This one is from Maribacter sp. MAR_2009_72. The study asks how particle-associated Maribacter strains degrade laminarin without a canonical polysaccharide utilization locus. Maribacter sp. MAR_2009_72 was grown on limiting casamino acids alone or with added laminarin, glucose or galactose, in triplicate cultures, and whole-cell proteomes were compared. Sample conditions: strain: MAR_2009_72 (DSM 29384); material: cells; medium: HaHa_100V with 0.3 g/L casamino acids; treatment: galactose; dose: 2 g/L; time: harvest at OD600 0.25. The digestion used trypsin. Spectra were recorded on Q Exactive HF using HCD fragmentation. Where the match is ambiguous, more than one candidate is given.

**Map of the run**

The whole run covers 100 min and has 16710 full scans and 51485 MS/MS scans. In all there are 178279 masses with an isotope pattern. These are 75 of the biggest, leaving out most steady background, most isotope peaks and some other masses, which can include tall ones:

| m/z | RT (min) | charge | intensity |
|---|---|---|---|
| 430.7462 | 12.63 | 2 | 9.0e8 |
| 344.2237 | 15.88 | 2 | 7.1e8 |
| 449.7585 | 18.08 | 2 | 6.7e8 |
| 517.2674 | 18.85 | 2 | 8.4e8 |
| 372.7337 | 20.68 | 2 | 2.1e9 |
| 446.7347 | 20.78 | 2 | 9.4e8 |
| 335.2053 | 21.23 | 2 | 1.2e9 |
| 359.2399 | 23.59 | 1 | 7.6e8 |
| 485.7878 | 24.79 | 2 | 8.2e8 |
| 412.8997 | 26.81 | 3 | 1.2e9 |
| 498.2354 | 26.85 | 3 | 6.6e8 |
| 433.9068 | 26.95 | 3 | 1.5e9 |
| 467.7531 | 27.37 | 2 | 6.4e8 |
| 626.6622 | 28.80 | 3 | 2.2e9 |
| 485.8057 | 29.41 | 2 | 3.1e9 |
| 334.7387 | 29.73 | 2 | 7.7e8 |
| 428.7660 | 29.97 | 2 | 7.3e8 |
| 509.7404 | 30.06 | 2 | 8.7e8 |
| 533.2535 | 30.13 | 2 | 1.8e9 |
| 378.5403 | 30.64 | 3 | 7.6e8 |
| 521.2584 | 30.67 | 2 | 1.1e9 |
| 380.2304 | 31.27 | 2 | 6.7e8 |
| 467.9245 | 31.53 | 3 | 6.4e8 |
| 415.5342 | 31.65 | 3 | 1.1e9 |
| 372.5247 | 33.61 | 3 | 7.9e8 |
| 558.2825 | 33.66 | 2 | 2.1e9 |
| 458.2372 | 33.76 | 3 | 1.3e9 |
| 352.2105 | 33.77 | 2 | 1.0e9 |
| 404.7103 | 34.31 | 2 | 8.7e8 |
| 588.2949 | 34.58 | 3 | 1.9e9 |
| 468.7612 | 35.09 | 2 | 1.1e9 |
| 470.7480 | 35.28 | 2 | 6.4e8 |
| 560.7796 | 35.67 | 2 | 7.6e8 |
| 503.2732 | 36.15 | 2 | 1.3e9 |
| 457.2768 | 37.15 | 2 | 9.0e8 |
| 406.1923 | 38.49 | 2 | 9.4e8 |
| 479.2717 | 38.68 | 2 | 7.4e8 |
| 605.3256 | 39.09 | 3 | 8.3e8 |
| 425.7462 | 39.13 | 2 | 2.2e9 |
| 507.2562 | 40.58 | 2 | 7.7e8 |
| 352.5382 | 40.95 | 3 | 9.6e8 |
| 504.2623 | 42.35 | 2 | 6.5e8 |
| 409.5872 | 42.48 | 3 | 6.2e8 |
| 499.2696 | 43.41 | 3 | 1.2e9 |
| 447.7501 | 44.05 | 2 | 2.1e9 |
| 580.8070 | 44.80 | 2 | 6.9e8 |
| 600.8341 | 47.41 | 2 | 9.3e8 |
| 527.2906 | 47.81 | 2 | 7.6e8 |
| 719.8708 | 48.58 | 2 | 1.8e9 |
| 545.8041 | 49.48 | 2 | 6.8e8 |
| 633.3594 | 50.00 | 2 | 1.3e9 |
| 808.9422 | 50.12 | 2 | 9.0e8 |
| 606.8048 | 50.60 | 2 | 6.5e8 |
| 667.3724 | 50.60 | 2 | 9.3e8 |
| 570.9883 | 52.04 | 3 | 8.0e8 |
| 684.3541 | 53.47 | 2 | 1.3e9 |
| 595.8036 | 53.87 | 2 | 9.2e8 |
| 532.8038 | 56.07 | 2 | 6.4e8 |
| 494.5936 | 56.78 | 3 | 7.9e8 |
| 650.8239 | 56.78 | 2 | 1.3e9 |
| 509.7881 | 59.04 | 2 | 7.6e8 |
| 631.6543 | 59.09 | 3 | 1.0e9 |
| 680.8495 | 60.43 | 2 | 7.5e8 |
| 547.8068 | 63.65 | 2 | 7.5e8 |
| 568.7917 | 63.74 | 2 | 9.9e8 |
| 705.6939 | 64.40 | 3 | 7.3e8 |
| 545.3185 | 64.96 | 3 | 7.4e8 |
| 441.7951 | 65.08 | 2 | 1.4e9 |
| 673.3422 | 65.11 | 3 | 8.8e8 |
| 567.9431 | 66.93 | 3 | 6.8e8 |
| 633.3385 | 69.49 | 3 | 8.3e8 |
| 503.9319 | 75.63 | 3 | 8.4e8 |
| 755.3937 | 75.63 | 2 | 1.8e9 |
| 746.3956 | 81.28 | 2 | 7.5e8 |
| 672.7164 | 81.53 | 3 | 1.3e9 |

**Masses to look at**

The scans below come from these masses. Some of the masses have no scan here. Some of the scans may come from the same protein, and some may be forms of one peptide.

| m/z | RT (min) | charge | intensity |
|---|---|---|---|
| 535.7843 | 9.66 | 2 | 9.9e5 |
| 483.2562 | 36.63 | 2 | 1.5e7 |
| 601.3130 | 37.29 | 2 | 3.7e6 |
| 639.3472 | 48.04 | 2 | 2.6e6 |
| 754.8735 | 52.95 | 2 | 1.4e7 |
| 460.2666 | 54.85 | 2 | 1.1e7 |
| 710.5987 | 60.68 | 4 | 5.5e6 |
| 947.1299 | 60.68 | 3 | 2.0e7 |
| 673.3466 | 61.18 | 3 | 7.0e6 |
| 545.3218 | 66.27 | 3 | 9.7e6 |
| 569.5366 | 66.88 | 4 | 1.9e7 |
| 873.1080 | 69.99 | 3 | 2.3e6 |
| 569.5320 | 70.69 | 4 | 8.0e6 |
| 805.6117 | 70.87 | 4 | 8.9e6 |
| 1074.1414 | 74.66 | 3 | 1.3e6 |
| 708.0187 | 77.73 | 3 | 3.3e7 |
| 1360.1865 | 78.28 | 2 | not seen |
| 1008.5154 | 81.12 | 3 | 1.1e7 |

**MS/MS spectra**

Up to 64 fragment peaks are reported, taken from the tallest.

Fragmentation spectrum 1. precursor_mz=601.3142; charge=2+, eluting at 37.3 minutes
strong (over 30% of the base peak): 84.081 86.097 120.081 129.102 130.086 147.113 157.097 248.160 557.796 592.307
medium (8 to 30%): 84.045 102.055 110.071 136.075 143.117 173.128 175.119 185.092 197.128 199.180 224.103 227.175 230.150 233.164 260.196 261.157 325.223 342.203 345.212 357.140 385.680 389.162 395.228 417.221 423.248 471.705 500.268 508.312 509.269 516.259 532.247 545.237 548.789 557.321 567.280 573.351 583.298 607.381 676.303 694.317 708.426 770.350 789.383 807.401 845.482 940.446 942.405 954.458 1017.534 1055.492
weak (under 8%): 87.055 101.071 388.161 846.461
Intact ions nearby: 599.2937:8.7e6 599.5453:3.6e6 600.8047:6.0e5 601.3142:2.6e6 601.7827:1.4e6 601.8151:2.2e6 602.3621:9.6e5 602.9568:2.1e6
Annotated peaks: y1 +K at 147.113, y2 +T at 248.160, y3 +F at 395.228, y4 +I at 508.312, y5 +V at 607.381, y6 +T at 708.426, y7 +H at 845.482, y7²⁺ at 423.248, y9 +GD at 1017.534, y9²⁺ at 509.269, y10²⁺ +P at 557.796, b2 +SP at 185.092, b4 +GD at 357.140, b7 +HTV at 694.317, b8 +I at 807.401, b9 +F at 954.458, y1-H2O at 129.102, y1-NH3 at 130.086, y2-H2O at 230.150, y9-H2O²⁺ at 500.268, y10-H2O²⁺ at 548.789, b3-H2O at 224.103, b7-H2O at 676.303, b8-H2O at 789.383, a2 at 157.097, prec-H2O²⁺ at 592.307, K-NH3 immonium at 84.081, L/I immonium at 86.097, H immonium at 110.071, F immonium at 120.081
Assignment: SPGDHTVIFTK
Confidence: 99%

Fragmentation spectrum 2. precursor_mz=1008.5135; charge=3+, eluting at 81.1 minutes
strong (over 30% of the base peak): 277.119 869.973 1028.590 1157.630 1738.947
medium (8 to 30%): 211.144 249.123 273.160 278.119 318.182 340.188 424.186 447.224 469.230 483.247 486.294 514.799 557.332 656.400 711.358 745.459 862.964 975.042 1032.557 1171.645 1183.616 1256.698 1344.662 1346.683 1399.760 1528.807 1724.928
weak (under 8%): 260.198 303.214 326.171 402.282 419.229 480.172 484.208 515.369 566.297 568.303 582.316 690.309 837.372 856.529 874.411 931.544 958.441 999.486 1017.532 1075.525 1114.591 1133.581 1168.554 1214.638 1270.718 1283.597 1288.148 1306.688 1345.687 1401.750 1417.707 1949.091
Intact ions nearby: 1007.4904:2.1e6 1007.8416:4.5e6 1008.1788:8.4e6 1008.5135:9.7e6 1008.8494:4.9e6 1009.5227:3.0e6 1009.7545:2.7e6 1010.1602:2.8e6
Annotated peaks: none made
Assignment: no peptide assigned

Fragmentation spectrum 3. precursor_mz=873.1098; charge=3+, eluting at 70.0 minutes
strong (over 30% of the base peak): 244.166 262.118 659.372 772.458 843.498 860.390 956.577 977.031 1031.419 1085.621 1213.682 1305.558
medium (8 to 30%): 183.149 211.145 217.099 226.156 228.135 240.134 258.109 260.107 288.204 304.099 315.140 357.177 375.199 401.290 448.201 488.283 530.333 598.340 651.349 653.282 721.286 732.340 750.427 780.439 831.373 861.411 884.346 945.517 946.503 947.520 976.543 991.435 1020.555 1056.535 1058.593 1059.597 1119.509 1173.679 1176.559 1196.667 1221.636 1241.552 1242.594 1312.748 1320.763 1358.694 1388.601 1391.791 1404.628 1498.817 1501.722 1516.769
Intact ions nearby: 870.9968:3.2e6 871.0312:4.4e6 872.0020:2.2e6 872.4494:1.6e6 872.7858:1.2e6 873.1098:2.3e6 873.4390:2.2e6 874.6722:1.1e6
Annotated peaks: y2 +LR at 288.204, y3 +L at 401.290, y4 +E at 530.333, y5 +E at 659.372, y6 +L at 772.458, y7 +A at 843.498, y8 +L at 956.577, y9 +E at 1085.621, y10 +Q at 1213.682, y11 +V at 1312.748, y13 +GE at 1498.817, b7 at 732.340, b8 +Q at 860.390, b9 +M at 991.435, b12 +QGE at 1305.558, b12²⁺ at 653.282, b13 +V at 1404.628, b15²⁺ +QE at 831.373, y10-H2O²⁺ at 598.340, int. VQ at 228.135, int. EQ at 258.109, int. MQ at 260.107, int. EVQ at 357.177
Assignment: KAEQGSMQMQGEVQELALEELLR
Confidence: 90%

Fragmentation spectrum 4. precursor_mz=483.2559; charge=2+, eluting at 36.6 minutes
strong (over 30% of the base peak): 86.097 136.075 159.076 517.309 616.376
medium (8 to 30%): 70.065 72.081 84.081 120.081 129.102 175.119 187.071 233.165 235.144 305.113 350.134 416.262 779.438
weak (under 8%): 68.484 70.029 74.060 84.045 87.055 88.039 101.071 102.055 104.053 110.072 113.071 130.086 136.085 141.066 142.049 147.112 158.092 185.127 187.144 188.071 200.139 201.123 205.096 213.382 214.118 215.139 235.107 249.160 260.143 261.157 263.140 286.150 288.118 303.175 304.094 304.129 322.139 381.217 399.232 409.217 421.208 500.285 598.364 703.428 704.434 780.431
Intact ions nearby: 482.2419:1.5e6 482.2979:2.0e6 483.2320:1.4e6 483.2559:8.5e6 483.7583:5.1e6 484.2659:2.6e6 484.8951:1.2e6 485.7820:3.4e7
Annotated peaks: y1 +R at 175.119, y4 +GLA at 416.262, y5 +T at 517.309, y6 +V at 616.376, y7 +Y at 779.438, b2 +GE at 187.071, b3 +Y at 350.134, y1-NH3 at 158.092, y4-NH3 at 399.232, y5-NH3 at 500.285, y6-H2O at 598.364, y7-H2O²⁺ at 381.217, a2 at 159.076, a3 at 322.139, int. LA at 185.127, int. VT at 201.123, int. YV-CO at 235.144, int. YV at 263.140, int. YVTG at 421.208, V immonium at 72.081, T immonium at 74.060, E-H2O immonium at 84.045, L/I immonium at 86.097, E immonium at 102.055, Y immonium at 136.075
Assignment: GEYVTGLAR
Confidence: 30%
Close rivals: GEYTVGLAR - 15%

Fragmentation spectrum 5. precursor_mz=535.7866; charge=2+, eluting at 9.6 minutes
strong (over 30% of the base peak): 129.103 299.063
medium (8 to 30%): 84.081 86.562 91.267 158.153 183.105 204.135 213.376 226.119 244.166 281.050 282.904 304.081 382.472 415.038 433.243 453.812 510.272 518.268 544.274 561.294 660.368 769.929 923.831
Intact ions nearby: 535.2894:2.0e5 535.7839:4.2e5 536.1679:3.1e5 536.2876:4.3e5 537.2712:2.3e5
Annotated peaks: y2 +GK at 204.135, y4 +TQ at 433.243, y5 +Q at 561.294, y6 +V at 660.368, b5 at 510.272, y1-H2O at 129.103, y5-NH3 at 544.274, K-NH3 immonium at 84.081
Assignment: (pyro)-QGNKVQTQGK
Confidence: 80%

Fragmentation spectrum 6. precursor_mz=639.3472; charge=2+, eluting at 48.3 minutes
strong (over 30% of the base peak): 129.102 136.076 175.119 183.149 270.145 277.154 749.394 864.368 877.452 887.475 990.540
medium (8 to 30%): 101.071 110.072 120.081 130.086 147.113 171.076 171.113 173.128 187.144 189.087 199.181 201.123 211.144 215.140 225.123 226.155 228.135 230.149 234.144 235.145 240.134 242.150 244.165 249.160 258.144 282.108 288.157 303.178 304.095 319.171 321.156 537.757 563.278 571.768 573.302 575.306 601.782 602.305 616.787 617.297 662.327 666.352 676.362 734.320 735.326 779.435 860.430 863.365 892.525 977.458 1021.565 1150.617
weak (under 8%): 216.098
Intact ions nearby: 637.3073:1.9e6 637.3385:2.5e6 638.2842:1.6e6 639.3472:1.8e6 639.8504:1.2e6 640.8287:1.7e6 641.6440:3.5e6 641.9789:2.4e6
Annotated peaks: y1 +R at 175.119, y6 at 749.394, y7 +Q at 877.452, y8 +L at 990.540, b2 +ST at 189.087, b3 +V at 288.157, b6 +LQF at 676.362, y7-NH3 at 860.430, b2-H2O at 171.076, b3-H2O at 270.145, Q immonium at 101.071, F immonium at 120.081
Assignment: STVLQFNEAIR
Confidence: 99%
Probable co-eluting peptide: KEELLQYLSR (2+, m/z 639.85): b2 at 258.144, y5 at 666.352, y6 at 779.435, y7 at 892.525, y8 at 1021.565, y9 at 1150.617

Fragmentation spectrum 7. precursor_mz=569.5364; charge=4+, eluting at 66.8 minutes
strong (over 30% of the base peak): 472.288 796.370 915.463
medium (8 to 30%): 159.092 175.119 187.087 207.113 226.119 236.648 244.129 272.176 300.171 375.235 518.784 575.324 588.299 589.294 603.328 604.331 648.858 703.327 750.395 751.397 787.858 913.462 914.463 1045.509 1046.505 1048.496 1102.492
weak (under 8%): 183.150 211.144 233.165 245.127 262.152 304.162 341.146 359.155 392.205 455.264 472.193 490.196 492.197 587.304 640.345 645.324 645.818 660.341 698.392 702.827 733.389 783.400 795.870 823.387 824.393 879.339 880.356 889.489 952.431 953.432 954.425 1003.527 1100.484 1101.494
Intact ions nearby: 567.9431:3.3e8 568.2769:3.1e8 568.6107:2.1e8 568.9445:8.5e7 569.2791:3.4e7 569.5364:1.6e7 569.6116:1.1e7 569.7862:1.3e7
Annotated peaks: y6 at 733.389, y7 +R at 889.489, y8²⁺ +F at 518.784, y9²⁺ +L at 575.324, y10²⁺ +F at 648.858, y11²⁺ +V at 698.392, y10-NH3²⁺ at 640.345, a2 at 207.113
Assignment: AYKDDNGDVFLFRPLDNFK at M+1
Confidence: 85%

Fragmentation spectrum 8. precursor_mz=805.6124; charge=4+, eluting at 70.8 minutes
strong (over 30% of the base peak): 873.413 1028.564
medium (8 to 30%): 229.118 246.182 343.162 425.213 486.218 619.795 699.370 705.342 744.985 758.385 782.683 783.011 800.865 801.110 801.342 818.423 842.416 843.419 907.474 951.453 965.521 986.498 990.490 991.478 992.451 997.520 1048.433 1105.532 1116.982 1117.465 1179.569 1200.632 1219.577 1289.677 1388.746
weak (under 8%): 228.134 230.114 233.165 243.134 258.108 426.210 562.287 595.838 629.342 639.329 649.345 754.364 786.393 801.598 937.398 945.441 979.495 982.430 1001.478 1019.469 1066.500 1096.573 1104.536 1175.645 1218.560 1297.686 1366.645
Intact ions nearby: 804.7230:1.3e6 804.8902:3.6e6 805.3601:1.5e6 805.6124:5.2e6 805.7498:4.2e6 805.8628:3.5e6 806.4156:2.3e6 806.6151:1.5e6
Annotated peaks: none made
Assignment: unidentified

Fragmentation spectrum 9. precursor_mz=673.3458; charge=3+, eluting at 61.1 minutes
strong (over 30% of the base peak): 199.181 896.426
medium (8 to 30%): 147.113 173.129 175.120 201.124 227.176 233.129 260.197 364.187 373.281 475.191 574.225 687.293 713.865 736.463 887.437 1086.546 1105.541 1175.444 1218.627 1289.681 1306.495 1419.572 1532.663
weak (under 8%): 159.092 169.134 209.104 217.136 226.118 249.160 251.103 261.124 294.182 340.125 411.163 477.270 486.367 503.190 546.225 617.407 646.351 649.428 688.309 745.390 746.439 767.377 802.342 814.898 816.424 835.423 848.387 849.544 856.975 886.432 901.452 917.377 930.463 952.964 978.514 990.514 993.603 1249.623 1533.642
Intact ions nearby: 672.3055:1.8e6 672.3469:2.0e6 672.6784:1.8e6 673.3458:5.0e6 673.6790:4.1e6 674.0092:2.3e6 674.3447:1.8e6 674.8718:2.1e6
Annotated peaks: y1 +K at 147.113, y2 +I at 260.197, y3 +L at 373.281, y4 +I at 486.367, y5 +M at 617.407, y6 +E at 746.439, y8 +DE at 990.514, y9 +D at 1105.541, y10 +I at 1218.627, y11 +A at 1289.681, y12²⁺ +H at 713.865, y14²⁺ +SD at 814.898, y15²⁺ +Y at 896.426, y16²⁺ +I at 952.964, b2 +II at 227.176, b4 +YS at 477.270, b13 at 1532.663, a2 at 199.181, int. HA at 209.104, int. YS at 251.103, int. SDH at 340.125, int. IYS at 364.187, int. SDHA at 411.163, int. YSDH at 503.190
Assignment: IIYSDHAIDDEEMILIK
Confidence: 99%

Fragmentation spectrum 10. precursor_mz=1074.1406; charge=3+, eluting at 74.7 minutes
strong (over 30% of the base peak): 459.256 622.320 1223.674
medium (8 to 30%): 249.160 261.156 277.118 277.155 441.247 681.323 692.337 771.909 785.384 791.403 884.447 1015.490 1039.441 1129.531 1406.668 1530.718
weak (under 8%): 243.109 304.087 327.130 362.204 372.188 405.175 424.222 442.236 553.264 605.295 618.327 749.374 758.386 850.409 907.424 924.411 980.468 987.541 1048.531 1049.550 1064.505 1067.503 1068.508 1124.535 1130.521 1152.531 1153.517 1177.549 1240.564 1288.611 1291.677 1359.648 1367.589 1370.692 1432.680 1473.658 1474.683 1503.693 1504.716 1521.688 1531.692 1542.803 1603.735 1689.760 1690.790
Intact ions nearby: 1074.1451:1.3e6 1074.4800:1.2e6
Annotated peaks: y2 +NK at 261.156, y3 +T at 362.204, y4 +P at 459.256, y5 +Y at 622.320, y6 +Y at 785.384, y7 +V at 884.447, y8 +M at 1015.490, y9 +N at 1129.531, y12 +DTQ at 1473.658, y14 +SE at 1689.760, b2 +YL at 277.155, b3 +F at 424.222, b4 +E at 553.264, b5 +Q at 681.323, b8 +N(deam)GA at 924.411, b9 +D at 1039.441, b10 +L at 1152.531, y4-H2O at 441.247, y4-NH3 at 442.236, y5-NH3 at 605.295, y10-NH3 at 1240.564, a2 at 249.160, int. QN at 243.109, int. FE at 277.118, int. FEQ at 405.175
Assignment: YLFEQN(deam)GADLSQYSEDTQNMVYYPTNK at M+1
Confidence: 90%

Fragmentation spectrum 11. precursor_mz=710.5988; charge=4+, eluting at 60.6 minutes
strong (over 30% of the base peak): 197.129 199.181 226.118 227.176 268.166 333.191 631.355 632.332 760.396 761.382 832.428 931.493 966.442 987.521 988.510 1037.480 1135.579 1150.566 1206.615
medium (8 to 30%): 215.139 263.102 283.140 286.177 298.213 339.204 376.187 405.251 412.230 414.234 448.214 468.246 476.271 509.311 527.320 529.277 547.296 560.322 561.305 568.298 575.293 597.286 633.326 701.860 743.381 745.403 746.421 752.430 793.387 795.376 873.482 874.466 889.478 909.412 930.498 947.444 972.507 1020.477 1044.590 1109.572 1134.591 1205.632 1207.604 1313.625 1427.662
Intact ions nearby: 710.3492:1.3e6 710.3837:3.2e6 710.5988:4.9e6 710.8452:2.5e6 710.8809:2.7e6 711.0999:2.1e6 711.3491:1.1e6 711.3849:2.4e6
Annotated peaks: y4 at 412.230, y5 +Y at 575.293, y7 +YG at 795.376, y8 +N at 909.412, y9 +G at 966.442, y10 +A at 1037.480, y11 +L at 1150.566, y12 +Y at 1313.625, y13 +N at 1427.662, b2 +IL at 227.176, b3 +A at 298.213, b5 +TQ at 527.320, b7 +PQ at 752.430, b5-H2O at 509.311, a2 at 199.181, int. LAT-H2O at 268.166, int. LAT at 286.177, int. PQI at 339.204, int. LATQ at 414.234, int. PQIE at 468.246, int. PQIEE at 597.286
Assignment: ILATQPQIEEMSANYLAGNYGYGHAK
Confidence: 99%

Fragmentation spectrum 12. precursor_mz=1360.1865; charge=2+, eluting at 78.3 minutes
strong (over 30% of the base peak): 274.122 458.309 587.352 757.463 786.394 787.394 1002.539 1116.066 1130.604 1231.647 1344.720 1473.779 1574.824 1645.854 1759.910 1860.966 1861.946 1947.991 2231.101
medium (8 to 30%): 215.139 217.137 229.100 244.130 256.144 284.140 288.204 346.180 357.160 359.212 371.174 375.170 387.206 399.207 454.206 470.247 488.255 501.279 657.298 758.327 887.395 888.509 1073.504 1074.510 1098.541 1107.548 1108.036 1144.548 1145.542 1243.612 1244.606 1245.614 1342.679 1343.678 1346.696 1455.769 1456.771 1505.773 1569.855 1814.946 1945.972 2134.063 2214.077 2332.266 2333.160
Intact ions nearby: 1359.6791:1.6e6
Annotated peaks: y2 +IR at 288.204, y4 +GI at 458.309, y5 +E at 587.352, y7 +GI at 757.463, y8 +M at 888.509, y9 +N at 1002.539, y10 +Q at 1130.604, y11 +T at 1231.647, y12 +I at 1344.720, y13 +E at 1473.779, y14 +T at 1574.824, y15 +A at 1645.854, y16 +N at 1759.910, y17 +T at 1860.966, y18 +S at 1947.991, y19 +W at 2134.063, y20 +P at 2231.101, y20²⁺ at 1116.066, b3 +AAM at 274.122, b4 +I at 387.206, b5 +T at 488.255, b10 at 1073.504, b11 +A at 1144.548, b12 +T at 1245.614, y13-H2O at 1455.769, y13-NH3 at 1456.771, y20-NH3 at 2214.077, y20-NH3²⁺ at 1107.548, b5-H2O at 470.247, a4 at 359.212, int. IT at 215.139, int. PW-CO at 256.144, int. PW at 284.140, int. MIT at 346.180, int. WST-H2O at 357.160, int. PWS at 371.174, int. WST at 375.170, int. PWSTNA at 657.298, b10 M+1 at 1074.510, b11 M+1 at 1145.542
Assignment: AAMITPWSTNATEITQNMGIEGIIR at M+1
Confidence: 99%

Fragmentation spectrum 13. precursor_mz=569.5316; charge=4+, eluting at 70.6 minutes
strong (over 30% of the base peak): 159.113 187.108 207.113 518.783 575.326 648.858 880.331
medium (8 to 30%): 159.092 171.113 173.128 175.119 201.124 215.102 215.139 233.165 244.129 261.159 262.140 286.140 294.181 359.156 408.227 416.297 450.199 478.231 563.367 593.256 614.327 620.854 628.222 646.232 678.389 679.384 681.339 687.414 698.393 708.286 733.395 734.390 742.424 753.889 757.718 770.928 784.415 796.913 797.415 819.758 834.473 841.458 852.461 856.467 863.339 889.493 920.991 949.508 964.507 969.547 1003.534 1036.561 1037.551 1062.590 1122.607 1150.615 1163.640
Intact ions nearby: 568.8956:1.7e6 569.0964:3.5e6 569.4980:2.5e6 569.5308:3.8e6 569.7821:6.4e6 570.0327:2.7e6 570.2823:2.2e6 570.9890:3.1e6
Annotated peaks: y2 +FK at 294.181, y3 +N at 408.227, y6 +PLD at 733.395, y7 +R at 889.493, y8 +F at 1036.561, y8²⁺ at 518.783, y9²⁺ +L at 575.326, y10²⁺ +F at 648.858, y11²⁺ +V at 698.393, y13²⁺ +GD at 784.415, b4 at 478.231, b5 +D at 593.256, b6 +N(deam) at 708.286, b8 +GD at 880.331, a2 at 207.113, int. KDD at 359.156
Assignment: AYKDDN(deam)GDVFLFRPLDNFK
Confidence: 99%

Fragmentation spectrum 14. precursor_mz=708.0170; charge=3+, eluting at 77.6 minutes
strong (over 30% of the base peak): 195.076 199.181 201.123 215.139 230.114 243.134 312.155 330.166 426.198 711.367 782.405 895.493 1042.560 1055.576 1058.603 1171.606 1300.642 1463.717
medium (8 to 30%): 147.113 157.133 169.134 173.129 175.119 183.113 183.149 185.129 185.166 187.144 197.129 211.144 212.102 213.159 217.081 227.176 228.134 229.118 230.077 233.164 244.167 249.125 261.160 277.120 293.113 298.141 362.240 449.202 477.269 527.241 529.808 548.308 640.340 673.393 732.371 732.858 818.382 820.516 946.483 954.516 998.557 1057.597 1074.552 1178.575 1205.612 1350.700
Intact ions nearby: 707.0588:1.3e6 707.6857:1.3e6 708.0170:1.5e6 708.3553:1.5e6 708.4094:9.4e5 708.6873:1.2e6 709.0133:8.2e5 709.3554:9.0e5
Annotated peaks: y1 +K at 147.113, y3 +SK at 362.240, y4 +D at 477.269, y5 +A at 548.308, y6 +Y at 711.367, y7 +A at 782.405, y8 +L at 895.493, y9 +F at 1042.560, y10 +E at 1171.606, y11 +E at 1300.642, y12 +Y at 1463.717, y12²⁺ at 732.371, y16²⁺ at 946.483, b2 +TQ at 230.114, b2-H2O at 212.102, b6-H2O at 640.340, int. LDT-H2O at 312.155, int. LDT at 330.166
Assignment: TQLDTVYEEFLAYADSKK at M+1
Confidence: 99%

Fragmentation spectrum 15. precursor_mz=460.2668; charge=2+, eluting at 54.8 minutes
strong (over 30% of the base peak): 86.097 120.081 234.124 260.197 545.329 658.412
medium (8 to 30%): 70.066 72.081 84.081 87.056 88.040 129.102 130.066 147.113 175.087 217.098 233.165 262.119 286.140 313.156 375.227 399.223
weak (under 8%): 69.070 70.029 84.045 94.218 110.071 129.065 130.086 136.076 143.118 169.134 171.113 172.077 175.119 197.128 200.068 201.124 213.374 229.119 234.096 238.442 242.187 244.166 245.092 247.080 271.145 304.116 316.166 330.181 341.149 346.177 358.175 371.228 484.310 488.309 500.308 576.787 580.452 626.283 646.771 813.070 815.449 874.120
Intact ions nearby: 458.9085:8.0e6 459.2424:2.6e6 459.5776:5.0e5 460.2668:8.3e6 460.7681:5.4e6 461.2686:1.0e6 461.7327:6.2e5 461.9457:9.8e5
Annotated peaks: y1 +K at 147.113, y2 +I at 260.197, y3 +D at 375.227, y4 +I at 488.309, y5 +G at 545.329, y6 +I at 658.412, b2 +NF at 262.119, y1-H2O at 129.102, y1-NH3 at 130.086, y2-H2O at 242.187, b2-NH3 at 245.092, b3-NH3 at 358.175, a1 at 87.056, a2 at 234.124, int. IG-CO at 143.118, int. IG at 171.113, int. ID-CO at 201.124, int. ID at 229.119, int. GID at 286.140, int. IGID at 399.223, K-NH3 immonium at 84.081, L/I immonium at 86.097, D immonium at 88.040, F immonium at 120.081
Assignment: NFIGIDIK
Confidence: 99%
Source protein: tRNA (guanine-N(7)-)-methyltransferase (trmB, A0ABU7IRL7, Maribacter cobaltidurans)

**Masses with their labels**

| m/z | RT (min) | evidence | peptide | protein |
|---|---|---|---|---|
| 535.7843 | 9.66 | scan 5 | (pyro)-QGNKVQTQGK (uncertain) | - |
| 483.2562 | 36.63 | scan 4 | GEYVTGLAR (only a guess) | - |
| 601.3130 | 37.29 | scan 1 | SPGDHTVIFTK | - |
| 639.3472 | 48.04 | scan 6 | STVLQFNEAIR | - |
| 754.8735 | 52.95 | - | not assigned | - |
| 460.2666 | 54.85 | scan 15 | NFIGIDIK | trmB |
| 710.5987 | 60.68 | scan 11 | ILATQPQIEEMSANYLAGNYGYGHAK | - |
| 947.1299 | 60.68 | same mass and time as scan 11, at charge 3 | ILATQPQIEEMSANYLAGNYGYGHAK | - |
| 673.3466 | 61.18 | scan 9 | IIYSDHAIDDEEMILIK | - |
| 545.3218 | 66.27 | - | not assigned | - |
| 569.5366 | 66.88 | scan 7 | AYKDDNGDVFLFRPLDNFK at M+1 | - |
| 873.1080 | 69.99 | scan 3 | KAEQGSMQMQGEVQELALEELLR | - |
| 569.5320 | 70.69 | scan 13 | AYKDDN(deam)GDVFLFRPLDNFK | - |
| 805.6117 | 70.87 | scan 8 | not assigned | - |
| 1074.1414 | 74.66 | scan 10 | YLFEQN(deam)GADLSQYSEDTQNMVYYPTNK at M+1 | - |
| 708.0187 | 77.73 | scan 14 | TQLDTVYEEFLAYADSKK at M+1 | - |
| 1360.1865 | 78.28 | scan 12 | AAMITPWSTNATEITQNMGIEGIIR at M+1 | - |
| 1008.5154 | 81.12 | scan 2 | not assigned | - |